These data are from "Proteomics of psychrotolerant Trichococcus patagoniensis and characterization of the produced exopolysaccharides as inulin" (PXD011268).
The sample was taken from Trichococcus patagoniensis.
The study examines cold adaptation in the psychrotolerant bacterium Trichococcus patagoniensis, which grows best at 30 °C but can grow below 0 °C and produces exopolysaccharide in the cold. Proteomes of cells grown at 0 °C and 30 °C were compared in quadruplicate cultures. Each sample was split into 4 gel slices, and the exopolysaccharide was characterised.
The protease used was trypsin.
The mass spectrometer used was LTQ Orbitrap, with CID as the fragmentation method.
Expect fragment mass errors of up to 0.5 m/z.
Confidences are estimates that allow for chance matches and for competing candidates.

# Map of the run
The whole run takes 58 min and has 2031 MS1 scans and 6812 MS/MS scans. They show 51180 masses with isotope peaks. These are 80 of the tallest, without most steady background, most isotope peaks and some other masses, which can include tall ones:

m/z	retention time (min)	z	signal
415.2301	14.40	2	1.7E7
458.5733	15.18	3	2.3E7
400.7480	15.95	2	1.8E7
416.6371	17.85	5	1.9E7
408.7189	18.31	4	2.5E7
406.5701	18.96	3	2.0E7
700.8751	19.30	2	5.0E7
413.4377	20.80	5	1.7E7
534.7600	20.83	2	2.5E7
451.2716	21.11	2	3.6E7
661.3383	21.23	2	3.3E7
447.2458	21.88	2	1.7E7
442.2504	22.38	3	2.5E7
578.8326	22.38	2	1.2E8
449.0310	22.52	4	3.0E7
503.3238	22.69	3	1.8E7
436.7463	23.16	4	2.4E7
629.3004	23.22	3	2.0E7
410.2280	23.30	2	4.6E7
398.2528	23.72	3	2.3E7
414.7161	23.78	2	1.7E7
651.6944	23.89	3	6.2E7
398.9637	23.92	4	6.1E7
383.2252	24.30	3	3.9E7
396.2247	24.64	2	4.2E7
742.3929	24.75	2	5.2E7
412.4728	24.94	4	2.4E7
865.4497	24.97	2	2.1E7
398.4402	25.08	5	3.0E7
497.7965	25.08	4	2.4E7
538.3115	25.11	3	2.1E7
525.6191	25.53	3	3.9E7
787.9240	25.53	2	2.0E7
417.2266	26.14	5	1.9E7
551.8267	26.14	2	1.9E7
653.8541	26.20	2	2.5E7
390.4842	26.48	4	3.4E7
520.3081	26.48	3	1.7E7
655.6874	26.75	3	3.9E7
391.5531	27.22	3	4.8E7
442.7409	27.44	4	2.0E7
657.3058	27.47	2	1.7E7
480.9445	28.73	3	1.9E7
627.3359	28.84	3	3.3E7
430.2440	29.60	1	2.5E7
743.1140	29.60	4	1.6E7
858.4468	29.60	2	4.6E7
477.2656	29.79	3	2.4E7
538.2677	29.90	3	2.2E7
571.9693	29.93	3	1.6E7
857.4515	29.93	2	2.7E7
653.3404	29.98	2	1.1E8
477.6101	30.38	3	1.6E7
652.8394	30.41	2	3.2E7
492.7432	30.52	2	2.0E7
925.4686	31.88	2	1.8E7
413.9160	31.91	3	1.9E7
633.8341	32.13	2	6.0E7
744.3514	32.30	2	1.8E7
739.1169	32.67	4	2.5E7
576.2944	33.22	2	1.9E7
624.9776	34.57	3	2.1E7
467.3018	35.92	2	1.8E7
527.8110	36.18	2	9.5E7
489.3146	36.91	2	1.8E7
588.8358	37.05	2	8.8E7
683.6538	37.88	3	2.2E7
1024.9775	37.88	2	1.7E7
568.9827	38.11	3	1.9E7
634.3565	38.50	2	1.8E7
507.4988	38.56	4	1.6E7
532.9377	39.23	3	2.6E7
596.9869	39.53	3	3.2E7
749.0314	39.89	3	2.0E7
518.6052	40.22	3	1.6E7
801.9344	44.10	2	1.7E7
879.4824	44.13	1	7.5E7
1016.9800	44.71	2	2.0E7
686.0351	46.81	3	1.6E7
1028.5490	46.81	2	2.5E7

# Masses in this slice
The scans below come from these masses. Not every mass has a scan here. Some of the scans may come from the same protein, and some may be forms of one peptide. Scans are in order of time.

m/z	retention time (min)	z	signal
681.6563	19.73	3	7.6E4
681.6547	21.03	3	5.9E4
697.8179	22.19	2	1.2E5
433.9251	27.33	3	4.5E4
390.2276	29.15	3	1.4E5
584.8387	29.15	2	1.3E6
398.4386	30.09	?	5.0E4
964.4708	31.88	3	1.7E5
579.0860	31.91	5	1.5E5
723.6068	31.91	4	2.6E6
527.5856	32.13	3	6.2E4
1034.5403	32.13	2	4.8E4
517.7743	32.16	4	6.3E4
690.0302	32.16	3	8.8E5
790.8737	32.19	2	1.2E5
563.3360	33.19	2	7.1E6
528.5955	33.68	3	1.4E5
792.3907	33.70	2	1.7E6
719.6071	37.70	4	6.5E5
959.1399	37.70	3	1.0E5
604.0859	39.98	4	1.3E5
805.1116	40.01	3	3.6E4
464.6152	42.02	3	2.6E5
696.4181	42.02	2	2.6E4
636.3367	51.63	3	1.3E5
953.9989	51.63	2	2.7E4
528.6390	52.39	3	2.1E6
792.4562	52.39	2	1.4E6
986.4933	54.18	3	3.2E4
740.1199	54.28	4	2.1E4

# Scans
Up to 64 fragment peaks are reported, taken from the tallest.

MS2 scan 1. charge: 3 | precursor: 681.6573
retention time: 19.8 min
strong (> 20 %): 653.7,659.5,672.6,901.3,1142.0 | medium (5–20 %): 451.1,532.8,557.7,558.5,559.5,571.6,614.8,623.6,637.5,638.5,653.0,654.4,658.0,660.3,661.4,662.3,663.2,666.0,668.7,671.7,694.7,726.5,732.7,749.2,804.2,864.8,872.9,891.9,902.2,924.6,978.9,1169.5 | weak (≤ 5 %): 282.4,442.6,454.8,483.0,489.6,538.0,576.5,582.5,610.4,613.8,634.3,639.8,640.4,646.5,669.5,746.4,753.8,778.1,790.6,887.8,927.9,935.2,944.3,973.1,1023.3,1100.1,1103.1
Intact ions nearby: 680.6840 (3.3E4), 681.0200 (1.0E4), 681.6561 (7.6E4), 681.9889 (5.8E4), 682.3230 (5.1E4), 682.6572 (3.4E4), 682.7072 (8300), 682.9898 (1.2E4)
Annotation:
  901.3 y9
  451.1 y9++
  532.8 y10++
  639.8 y12++
  927.9 y17++
  571.6 b10++
  902.2 y9 isotope
Plausible peptides: {"MGM(+15.99)TEKADVYPQSLSGGQK": "moderate", "M(+15.99)GMTEKADVYPQSLSGGQK": "very low"}
The doubt is over which residue is modified.

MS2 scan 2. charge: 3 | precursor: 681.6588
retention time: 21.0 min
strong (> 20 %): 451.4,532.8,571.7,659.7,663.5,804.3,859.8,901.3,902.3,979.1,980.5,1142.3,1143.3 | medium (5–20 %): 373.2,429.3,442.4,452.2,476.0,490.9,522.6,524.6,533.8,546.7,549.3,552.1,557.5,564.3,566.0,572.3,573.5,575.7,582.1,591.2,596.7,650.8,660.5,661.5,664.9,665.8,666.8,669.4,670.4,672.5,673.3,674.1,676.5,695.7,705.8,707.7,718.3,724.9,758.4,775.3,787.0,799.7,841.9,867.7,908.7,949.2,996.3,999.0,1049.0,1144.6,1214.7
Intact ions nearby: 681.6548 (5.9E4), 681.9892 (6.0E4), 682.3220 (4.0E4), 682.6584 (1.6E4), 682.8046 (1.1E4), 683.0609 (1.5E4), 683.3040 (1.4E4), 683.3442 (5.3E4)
Annotation:
  476.0 y5
  804.3 y8
  901.3 y9
  451.4 y9++
  532.8 y10++
  582.1 y11++
  566.0 b5
  1142.3 b10
  571.7 b10++
  949.2 b18++
  775.3 b14-H2O++
  1143.3 b10 isotope
Plausible peptides: {"M(+15.99)GMTEKADVYPQSLSGGQK": "low", "MGM(+15.99)TEKADVYPQSLSGGQK": "low"}
The doubt is over which residue is modified.

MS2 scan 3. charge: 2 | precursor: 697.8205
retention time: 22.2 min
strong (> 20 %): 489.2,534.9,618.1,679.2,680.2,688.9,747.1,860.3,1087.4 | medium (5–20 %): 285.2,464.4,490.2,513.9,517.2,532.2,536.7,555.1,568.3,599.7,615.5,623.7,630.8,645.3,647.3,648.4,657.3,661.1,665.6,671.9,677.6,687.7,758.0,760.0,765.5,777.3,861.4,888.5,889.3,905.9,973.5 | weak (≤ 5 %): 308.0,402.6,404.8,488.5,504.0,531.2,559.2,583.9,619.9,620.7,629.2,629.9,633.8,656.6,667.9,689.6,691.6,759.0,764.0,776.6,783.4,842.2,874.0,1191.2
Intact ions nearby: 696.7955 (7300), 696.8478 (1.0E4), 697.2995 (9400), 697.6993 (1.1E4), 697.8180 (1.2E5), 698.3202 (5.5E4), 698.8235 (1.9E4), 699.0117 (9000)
Annotation:
  489.2 y5
  618.1 y6
  747.1 y7
  860.3 y8
  973.5 y9
  1087.4 y10
  308.0 b2
  534.9 b4
  648.4 b5
  777.3 b6
  1191.2 b10
  842.2 y8-H2O
  517.2 b4-H2O
  688.9 p-H2O++
  490.2 y5 isotope
  861.4 y8 isotope
Plausible peptides: {"C(+57.02)M(+15.99)NLLEEPTSGK": "very high"}

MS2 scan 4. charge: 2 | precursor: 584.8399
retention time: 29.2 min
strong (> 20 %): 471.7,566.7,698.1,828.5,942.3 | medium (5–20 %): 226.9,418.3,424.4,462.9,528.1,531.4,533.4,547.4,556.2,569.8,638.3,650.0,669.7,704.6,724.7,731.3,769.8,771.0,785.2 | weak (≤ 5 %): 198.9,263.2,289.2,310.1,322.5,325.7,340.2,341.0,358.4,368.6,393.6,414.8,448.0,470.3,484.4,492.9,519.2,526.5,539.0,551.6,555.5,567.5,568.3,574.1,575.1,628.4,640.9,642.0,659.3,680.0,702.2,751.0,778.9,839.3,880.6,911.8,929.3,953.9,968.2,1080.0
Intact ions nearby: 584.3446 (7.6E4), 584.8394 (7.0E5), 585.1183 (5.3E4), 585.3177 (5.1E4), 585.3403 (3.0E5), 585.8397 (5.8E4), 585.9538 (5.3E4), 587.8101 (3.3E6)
Annotation:
  289.2 y2
  731.3 y6
  828.5 y7
  942.3 y8
  471.7 y8++
  226.9 b2
  341.0 b3
  638.3 b6
  880.6 b8
  462.9 y8-H2O++
Plausible peptides: {"IINPSLLENR": "very high"}

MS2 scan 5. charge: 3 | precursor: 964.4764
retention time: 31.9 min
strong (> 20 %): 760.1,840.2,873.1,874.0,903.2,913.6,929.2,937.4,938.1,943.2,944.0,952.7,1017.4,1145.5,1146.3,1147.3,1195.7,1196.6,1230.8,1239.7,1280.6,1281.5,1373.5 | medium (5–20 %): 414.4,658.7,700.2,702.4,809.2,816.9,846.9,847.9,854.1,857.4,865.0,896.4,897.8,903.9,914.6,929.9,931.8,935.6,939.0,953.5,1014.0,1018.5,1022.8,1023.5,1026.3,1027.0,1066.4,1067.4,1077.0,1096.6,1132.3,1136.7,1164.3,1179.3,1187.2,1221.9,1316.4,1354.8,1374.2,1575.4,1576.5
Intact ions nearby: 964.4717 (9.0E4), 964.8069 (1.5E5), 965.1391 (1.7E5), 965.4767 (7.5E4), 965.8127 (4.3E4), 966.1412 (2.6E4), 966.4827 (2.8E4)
Annotation:
  700.2 y7
  1017.4 y10
  1146.3 y11
  1373.5 y13
  913.6 y17++
  1026.3 y19++
  1077.0 y20++
  1145.5 y21++
  1280.6 y25++
  854.1 y25+++
  903.2 y26+++
  935.6 y27+++
  840.2 b9
  937.4 b10
  1066.4 b11
  1179.3 b12
  658.7 b13++
  702.4 b14++
  760.1 b15++
  816.9 b16++
  938.1 b18++
  1022.8 b20++
  1096.6 b21++
  1132.3 b22++
  1239.7 b24++
  1014.0 b20-H2O++
  1316.4 b13 or b26++
  1018.5 y10 isotope
  1067.4 b11 isotope
  1147.3 y11 isotope
Plausible peptides: {"SPFGGGVHTPELHSDNLEGLM(+15.99)AQSPGLK": "very high"}

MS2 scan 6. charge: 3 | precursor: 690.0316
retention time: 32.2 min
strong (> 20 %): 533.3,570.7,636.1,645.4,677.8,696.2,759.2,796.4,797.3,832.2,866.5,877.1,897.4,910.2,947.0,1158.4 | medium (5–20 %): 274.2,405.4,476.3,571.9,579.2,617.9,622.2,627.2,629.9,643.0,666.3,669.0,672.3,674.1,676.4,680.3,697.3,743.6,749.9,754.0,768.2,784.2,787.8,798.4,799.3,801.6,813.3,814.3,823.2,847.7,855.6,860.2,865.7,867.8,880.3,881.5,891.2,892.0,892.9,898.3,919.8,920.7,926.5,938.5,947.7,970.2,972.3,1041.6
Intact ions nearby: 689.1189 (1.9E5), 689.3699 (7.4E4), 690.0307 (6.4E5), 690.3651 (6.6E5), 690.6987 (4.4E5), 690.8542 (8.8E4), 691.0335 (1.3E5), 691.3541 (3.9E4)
Annotation:
  274.2 y2
  476.3 y4
  533.3 y5
  696.2 y6
  797.3 y7
  910.2 y8
  972.3 b10
  1158.4 b12
  636.1 b13++
  768.2 b15++
  832.2 b17++
  947.7 b19++
  570.7 b12-H2O++
  677.8 b14-H2O++
  787.8 b16-H2O++
  938.5 b19-H2O++
  697.3 y6 isotope
  798.4 y7 isotope
Plausible peptides: {"AAITKEGSDVSVITYGAMVR": "high"}

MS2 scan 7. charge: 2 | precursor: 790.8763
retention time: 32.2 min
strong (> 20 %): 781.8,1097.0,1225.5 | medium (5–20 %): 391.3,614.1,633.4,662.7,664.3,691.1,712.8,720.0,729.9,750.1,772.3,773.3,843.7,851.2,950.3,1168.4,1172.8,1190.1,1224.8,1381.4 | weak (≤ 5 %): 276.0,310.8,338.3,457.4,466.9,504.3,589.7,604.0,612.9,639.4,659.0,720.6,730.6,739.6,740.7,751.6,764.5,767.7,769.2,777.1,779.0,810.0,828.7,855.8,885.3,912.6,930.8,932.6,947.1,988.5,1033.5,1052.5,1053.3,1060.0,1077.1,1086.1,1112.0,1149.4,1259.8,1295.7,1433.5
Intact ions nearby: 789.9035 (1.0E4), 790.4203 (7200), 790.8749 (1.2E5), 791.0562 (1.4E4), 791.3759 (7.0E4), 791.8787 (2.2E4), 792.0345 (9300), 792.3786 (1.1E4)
Annotation:
  391.3 y3
  504.3 y4
  633.4 y5
  720.0 y6
  851.2 y7
  950.3 y8
  1168.4 y10
  1225.5 y11
  662.7 y12++
  1381.4 y13
  614.1 b7-NH3
  781.8 p-H2O++
Plausible peptides: {"QAGVGAM(+15.99)VMSEISER": "very high"}

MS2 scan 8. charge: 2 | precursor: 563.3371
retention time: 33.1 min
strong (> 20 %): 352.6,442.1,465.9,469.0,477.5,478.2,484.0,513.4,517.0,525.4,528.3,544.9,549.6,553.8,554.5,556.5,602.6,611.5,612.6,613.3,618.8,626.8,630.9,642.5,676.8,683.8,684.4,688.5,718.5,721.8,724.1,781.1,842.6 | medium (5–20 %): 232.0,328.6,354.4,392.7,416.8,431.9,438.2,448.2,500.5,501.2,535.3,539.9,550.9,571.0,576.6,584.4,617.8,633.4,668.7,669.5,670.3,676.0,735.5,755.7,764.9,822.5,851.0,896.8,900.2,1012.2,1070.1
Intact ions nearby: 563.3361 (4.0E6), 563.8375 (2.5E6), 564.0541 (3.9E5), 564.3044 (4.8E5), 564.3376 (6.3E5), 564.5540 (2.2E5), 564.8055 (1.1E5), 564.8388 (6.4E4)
Annotation:
  232.0 y2
  442.1 y4
  513.4 y5
  642.5 y6
  842.6 y8
  613.3 b6
  684.4 b7
  554.5 p-H2O++
Plausible peptides: {"AVLSLEAPIGR": "very high"}

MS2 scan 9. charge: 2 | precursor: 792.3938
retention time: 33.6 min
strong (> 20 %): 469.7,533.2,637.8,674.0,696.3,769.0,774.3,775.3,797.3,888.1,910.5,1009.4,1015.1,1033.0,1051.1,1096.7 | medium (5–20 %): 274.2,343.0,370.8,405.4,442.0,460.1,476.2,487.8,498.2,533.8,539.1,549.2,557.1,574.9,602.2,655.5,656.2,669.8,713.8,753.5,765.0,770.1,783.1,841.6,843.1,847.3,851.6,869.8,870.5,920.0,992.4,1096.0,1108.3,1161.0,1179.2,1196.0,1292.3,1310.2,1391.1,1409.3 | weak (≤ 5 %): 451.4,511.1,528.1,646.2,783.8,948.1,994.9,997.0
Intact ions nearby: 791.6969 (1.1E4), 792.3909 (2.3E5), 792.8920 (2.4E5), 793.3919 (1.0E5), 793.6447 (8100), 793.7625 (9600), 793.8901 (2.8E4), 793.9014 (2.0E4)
Compared with scan 6, this peptide measures about 484.30 Da lighter. Shared peaks include that scan's y2, y4, y5, y6, y7 and y8. Shifted by that mass: scan 6's b12 to 674.0 (b7 here).
Annotation:
  274.2 y2
  405.4 y3
  476.2 y4
  533.2 y5
  696.3 y6
  797.3 y7
  910.5 y8
  1009.4 y9
  1096.7 y10
  574.9 b6
  674.0 b7
  888.1 b9
  1108.3 b11
  1179.2 b12
  992.4 y9-NH3
  370.8 b4-H2O
  557.1 b6-H2O
  656.2 b7-H2O
  460.1 a5
  646.2 a7
Plausible peptides: {"EGSDVSVITYGAMVR": "very high"}

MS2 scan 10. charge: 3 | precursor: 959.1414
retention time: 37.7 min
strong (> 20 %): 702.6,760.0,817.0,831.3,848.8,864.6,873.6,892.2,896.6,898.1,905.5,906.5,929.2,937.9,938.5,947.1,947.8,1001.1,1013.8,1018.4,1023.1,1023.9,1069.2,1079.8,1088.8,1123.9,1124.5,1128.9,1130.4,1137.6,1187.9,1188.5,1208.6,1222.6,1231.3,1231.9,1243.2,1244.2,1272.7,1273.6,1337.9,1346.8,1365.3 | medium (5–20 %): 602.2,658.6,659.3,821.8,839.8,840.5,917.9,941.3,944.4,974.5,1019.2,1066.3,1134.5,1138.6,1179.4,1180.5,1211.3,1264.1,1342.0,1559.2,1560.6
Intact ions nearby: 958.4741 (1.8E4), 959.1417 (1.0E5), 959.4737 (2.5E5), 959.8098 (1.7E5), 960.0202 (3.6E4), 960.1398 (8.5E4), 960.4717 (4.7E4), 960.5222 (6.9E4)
Relative to scan 5, the neutral mass is about 16.01 Da lighter. Recurring here: scan 5's b11, b12, b13++, b14++, b15++, b16++, b18++ and b20++. Moved by the same mass, divided by the ion's charge: scan 5's b21++ to 1088.8, b22++ to 1123.9, b24++ to 1231.9, y10 to 1001.1, y11 to 1130.4.
Annotation:
  831.3 y8
  944.4 y9
  1001.1 y10
  1130.4 y11
  905.5 y17++
  1018.4 y19++
  1069.2 y20++
  1137.6 y21++
  1244.2 y24++
  1272.7 y25++
  602.2 b7
  1066.3 b11
  1179.4 b12
  658.6 b13++
  702.6 b14++
  760.0 b15++
  817.0 b16++
  873.6 b17++
  937.9 b18++
  1023.1 b20++
  1088.8 b21++
  1123.9 b22++
  1187.9 b23++
  1231.9 b24++
  1365.3 b27++
  848.8 y16++ or y25+++
Plausible peptides: {"SPFGGGVHTPELHSDNLEGLMAQSPGLK": "very high"}

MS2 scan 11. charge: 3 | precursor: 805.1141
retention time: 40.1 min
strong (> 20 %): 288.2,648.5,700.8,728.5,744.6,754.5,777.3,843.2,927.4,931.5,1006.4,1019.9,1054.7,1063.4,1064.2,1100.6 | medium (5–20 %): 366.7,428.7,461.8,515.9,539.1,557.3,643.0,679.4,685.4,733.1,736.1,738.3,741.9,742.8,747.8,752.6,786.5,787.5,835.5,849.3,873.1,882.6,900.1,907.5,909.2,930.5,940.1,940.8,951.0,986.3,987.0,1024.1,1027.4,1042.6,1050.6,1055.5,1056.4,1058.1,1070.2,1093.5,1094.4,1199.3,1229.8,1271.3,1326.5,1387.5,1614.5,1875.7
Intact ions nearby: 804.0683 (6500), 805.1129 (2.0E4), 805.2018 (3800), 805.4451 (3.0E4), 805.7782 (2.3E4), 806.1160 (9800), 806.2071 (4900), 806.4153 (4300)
Annotation:
  288.2 y2
  843.2 y7
  930.5 y8
  1100.6 y10
  679.4 y12++
  951.0 y17++
  986.3 y18++
  1050.6 y19++
  700.8 y19+++
  927.4 b9
  1056.4 b10
  835.5 b16++
  557.3 b16+++
  900.1 b17++
  1006.4 b19++
  1063.4 b20++
  648.5 b12-H2O++
  1054.7 b20-H2O++
Plausible peptides: {"EAIKAAETLEKEGISVEVIDLR": "very high"}

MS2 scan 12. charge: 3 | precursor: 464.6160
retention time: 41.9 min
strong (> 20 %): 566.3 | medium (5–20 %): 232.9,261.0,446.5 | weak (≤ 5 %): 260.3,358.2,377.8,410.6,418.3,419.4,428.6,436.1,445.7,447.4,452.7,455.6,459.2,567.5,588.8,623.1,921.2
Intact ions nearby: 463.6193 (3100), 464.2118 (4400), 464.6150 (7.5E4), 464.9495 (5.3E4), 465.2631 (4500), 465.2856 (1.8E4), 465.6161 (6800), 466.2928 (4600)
Annotation:
  566.3 y10++
  377.8 y10+++
  261.0 b2
  232.9 a2
Plausible peptides: {"FLPLYGLALKEK": "high"}

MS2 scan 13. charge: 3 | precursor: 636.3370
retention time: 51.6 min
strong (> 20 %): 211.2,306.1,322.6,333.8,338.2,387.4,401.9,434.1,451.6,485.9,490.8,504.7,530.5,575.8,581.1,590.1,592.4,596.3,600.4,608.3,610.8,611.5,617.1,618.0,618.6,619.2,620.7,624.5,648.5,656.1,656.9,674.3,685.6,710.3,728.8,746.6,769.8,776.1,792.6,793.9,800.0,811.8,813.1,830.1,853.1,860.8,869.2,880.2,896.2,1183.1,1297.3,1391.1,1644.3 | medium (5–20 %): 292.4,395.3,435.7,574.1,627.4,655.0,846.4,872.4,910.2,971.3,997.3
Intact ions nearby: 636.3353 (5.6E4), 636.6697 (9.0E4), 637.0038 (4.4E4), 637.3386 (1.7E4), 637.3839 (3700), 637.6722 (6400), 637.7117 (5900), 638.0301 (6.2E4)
Annotation:
  338.2 y2
  451.6 y3
  710.3 b7
  592.4 b12++
  728.8 b14++
  611.5 y4 or b6
Plausible peptides: {"VSLDPVVADISSLC(+57.02)LYR": "very high"}

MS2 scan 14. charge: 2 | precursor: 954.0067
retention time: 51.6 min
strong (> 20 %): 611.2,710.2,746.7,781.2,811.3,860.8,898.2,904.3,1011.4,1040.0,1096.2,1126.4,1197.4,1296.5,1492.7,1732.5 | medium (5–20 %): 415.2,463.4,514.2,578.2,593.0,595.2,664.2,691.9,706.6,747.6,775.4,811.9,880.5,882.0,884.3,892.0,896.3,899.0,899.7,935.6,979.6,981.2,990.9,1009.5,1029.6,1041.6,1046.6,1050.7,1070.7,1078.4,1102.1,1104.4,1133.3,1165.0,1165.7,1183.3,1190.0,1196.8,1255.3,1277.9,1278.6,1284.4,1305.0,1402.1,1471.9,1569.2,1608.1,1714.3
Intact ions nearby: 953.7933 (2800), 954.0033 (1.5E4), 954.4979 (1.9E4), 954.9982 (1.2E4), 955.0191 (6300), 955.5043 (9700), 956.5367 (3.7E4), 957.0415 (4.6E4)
Annotation:
  811.3 y6
  898.2 y7
  1011.4 y8
  1126.4 y9
  1197.4 y10
  1296.5 y11
  1492.7 y13
  746.7 y13++
  860.8 y15++
  904.3 y16++
  415.2 b4
  710.2 b7
  781.2 b8
  896.3 b9
  1009.5 b10
  1183.3 b12
  1078.4 b11-H2O
  611.2 b6 or y4
Plausible peptides: {"VSLDPVVADISSLC(+57.02)LYR": "very high"}

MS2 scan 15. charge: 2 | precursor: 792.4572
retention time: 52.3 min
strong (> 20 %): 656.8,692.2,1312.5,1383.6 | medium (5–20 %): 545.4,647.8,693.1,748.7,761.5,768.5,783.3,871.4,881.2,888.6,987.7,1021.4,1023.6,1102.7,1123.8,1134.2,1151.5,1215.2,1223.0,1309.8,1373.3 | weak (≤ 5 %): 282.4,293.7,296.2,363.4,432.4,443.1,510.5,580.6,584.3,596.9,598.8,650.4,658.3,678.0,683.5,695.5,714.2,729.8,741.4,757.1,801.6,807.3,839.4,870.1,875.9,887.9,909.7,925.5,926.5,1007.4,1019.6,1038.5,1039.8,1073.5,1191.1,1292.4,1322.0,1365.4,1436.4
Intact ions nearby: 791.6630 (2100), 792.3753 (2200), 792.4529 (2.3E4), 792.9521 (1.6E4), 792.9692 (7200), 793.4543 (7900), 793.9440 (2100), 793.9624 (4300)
Annotation:
  432.4 y4
  545.4 y5
  888.6 y8
  987.7 y9
  1102.7 y10
  1312.5 y12
  656.8 y12++
  1383.6 y13
  692.2 y13++
  807.3 b8-H2O
Plausible peptides: {"TVAPLDVETIIASVR": "very high"}

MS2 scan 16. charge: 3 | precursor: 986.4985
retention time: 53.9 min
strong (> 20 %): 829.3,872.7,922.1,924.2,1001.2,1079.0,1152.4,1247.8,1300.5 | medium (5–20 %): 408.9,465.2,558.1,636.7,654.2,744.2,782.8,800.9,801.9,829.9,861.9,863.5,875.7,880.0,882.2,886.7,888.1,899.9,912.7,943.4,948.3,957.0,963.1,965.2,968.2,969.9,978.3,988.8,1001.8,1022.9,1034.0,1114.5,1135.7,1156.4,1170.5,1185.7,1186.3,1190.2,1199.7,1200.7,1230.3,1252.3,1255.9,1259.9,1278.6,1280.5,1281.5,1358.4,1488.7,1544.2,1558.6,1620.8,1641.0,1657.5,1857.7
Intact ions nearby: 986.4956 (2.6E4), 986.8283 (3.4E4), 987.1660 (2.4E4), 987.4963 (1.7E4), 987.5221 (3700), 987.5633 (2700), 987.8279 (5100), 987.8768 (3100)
Annotation:
  1001.2 y9
  1114.5 y10
  1300.5 y11
  957.0 y17++
  1079.0 y19++
  1152.4 y20++
  1252.3 y22++
  1358.4 y24++
  654.2 b7
  1230.3 b12
  1657.5 b16
  829.9 b16++
  922.1 b17++
  1170.5 b22++
  969.9 b18-H2O++
  948.3 y17-NH3++ or y17-H2O++
Plausible peptides: {"VAAPDTVFPFGQAENIWLPNATDIENK": "high"}

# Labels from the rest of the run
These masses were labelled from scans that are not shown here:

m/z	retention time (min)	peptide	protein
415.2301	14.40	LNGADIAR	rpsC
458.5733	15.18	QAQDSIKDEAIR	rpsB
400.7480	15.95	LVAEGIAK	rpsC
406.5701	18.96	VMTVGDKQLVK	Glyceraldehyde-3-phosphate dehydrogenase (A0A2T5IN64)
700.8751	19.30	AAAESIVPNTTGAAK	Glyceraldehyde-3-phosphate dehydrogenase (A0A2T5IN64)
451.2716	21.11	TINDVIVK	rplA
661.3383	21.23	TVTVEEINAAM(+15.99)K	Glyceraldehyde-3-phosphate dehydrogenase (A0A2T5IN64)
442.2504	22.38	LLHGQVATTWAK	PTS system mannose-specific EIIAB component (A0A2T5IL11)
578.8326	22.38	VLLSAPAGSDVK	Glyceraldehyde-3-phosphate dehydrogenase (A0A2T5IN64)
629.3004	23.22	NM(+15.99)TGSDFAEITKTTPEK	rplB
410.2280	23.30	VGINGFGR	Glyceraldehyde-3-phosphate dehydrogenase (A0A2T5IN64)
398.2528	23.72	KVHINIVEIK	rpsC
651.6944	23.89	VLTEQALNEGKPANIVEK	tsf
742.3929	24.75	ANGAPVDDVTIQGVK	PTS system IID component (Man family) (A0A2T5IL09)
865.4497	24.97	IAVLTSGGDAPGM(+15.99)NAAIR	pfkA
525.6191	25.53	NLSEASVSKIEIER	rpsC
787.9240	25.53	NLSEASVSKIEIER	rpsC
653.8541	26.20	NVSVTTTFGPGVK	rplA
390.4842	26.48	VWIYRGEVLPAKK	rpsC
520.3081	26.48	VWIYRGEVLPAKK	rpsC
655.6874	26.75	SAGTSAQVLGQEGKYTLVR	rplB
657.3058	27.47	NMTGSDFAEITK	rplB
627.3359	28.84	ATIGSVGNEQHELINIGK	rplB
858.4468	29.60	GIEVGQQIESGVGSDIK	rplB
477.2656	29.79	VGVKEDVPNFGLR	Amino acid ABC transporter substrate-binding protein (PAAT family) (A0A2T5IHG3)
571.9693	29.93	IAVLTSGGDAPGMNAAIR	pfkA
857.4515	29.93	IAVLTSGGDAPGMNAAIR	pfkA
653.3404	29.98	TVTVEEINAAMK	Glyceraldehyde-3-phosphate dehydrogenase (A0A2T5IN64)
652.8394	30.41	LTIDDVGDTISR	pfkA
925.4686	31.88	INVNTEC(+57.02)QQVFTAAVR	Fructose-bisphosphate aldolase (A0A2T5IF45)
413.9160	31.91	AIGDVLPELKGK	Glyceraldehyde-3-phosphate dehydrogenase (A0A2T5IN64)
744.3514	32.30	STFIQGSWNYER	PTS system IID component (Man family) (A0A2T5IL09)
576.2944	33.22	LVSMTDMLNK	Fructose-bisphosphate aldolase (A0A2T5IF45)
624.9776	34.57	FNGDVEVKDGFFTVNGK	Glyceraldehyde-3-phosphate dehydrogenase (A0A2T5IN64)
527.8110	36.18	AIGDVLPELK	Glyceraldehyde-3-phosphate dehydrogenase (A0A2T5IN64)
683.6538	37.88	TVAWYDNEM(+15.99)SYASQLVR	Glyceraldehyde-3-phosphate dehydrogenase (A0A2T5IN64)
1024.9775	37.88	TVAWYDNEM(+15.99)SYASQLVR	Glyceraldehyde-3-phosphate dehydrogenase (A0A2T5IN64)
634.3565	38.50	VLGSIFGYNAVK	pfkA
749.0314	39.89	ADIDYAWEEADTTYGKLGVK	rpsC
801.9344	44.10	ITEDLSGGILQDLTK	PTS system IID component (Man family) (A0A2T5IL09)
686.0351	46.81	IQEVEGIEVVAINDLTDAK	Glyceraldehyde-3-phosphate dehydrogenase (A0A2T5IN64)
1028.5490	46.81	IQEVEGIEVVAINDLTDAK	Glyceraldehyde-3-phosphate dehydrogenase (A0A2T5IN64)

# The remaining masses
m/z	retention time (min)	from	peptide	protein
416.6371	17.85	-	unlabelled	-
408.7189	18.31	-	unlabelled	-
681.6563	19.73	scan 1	MGM(+15.99)TEKADVYPQSLSGGQK (site uncertain)	Amino acid ABC transporter ATP-binding protein (PAAT family) (A0A2T5IHL4)
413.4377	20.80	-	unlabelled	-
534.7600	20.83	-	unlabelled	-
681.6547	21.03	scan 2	M(+15.99)GMTEKADVYPQSLSGGQK (site uncertain)	Amino acid ABC transporter ATP-binding protein (PAAT family) (A0A2T5IHL4)
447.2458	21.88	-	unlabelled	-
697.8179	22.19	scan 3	C(+57.02)M(+15.99)NLLEEPTSGK	Amino acid ABC transporter ATP-binding protein (PAAT family) (A0A2T5IHL4)
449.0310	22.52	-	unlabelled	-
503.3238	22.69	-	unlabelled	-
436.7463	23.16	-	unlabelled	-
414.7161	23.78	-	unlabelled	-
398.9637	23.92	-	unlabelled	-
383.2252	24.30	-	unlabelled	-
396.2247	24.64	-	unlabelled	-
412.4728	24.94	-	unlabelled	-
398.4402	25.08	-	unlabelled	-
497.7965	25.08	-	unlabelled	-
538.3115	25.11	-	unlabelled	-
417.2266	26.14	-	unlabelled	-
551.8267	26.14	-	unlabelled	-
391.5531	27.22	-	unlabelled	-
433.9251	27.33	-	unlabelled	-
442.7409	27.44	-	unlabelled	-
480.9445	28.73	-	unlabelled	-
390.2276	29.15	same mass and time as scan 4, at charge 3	IINPSLLENR	Type IV pilus assembly protein PilM (A0A2T5IQB4)
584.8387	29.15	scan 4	IINPSLLENR	Type IV pilus assembly protein PilM (A0A2T5IQB4)
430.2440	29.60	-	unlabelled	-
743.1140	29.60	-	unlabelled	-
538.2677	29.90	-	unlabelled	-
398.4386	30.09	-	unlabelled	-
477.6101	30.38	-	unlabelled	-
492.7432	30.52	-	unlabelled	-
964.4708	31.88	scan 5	SPFGGGVHTPELHSDNLEGLM(+15.99)AQSPGLK	Pyruvate dehydrogenase E1 component beta subunit (A0A2T5IRC7)
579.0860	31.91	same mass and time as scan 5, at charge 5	SPFGGGVHTPELHSDNLEGLM(+15.99)AQSPGLK	Pyruvate dehydrogenase E1 component beta subunit (A0A2T5IRC7)
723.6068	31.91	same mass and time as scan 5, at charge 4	SPFGGGVHTPELHSDNLEGLM(+15.99)AQSPGLK	Pyruvate dehydrogenase E1 component beta subunit (A0A2T5IRC7)
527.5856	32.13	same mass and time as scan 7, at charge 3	QAGVGAM(+15.99)VMSEISER	Pyruvate dehydrogenase E1 component beta subunit (A0A2T5IRC7)
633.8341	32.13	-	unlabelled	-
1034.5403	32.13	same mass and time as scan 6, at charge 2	AAITKEGSDVSVITYGAMVR	Pyruvate dehydrogenase E1 component beta subunit (A0A2T5IRC7)
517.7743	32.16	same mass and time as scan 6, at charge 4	AAITKEGSDVSVITYGAMVR	Pyruvate dehydrogenase E1 component beta subunit (A0A2T5IRC7)
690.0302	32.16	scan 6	AAITKEGSDVSVITYGAMVR	Pyruvate dehydrogenase E1 component beta subunit (A0A2T5IRC7)
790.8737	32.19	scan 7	QAGVGAM(+15.99)VMSEISER	Pyruvate dehydrogenase E1 component beta subunit (A0A2T5IRC7)
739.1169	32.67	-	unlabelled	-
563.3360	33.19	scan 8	AVLSLEAPIGR	Pyruvate dehydrogenase E1 component beta subunit (A0A2T5IRC7)
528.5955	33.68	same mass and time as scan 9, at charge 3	EGSDVSVITYGAMVR	Pyruvate dehydrogenase E1 component beta subunit (A0A2T5IRC7)
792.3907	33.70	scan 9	EGSDVSVITYGAMVR	Pyruvate dehydrogenase E1 component beta subunit (A0A2T5IRC7)
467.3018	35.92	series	probably an ethoxylated polymer, in a series 44.026 Da apart in neutral mass	-
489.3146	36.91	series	probably an ethoxylated polymer, in a series 44.026 Da apart in neutral mass	-
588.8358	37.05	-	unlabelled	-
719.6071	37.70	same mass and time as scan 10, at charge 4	SPFGGGVHTPELHSDNLEGLMAQSPGLK	Pyruvate dehydrogenase E1 component beta subunit (A0A2T5IRC7)
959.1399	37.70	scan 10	SPFGGGVHTPELHSDNLEGLMAQSPGLK	Pyruvate dehydrogenase E1 component beta subunit (A0A2T5IRC7)
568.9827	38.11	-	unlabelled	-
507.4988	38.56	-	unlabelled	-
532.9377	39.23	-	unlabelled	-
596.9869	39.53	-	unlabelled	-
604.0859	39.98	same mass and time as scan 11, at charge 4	EAIKAAETLEKEGISVEVIDLR	Pyruvate dehydrogenase E1 component beta subunit (A0A2T5IRC7)
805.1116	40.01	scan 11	EAIKAAETLEKEGISVEVIDLR	Pyruvate dehydrogenase E1 component beta subunit (A0A2T5IRC7)
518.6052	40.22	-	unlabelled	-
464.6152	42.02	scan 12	FLPLYGLALKEK	Type IV pilus assembly protein PilM (A0A2T5IQB4)
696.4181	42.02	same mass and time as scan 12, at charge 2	FLPLYGLALKEK	Type IV pilus assembly protein PilM (A0A2T5IQB4)
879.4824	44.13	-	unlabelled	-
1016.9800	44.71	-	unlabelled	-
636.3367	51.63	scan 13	VSLDPVVADISSLC(+57.02)LYR	Type IV pilus assembly protein PilM (A0A2T5IQB4)
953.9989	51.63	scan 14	VSLDPVVADISSLC(+57.02)LYR	Type IV pilus assembly protein PilM (A0A2T5IQB4)
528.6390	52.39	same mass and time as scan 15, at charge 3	TVAPLDVETIIASVR	Pyruvate dehydrogenase E1 component beta subunit (A0A2T5IRC7)
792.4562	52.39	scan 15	TVAPLDVETIIASVR	Pyruvate dehydrogenase E1 component beta subunit (A0A2T5IRC7)
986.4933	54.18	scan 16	VAAPDTVFPFGQAENIWLPNATDIENK	Pyruvate dehydrogenase E1 component beta subunit (A0A2T5IRC7)
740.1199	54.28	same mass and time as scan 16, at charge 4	VAAPDTVFPFGQAENIWLPNATDIENK	Pyruvate dehydrogenase E1 component beta subunit (A0A2T5IRC7)

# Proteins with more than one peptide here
- Scans 1, 2 and 3: 2 peptides of Amino acid ABC transporter ATP-binding protein (PAAT family) (C8U37_11458, A0A2T5IHL4). These scans cover residues 46-57 and 124-142 of its 240 residues.
- Scans 4, 12, 13 and 14: 3 peptides of Type IV pilus assembly protein PilM (C8U37_102109, A0A2T5IQB4). These scans cover residues 48-57, 152-168 and 305-316 of its 340 residues.
- Scans 5, 6, 7, 8, 9, 10, 11, 15 and 16: 8 peptides of Pyruvate dehydrogenase E1 component beta subunit (C8U37_101218, A0A2T5IRC7). These scans cover residues 117-144, 196-252 and 266-318 of its 325 residues.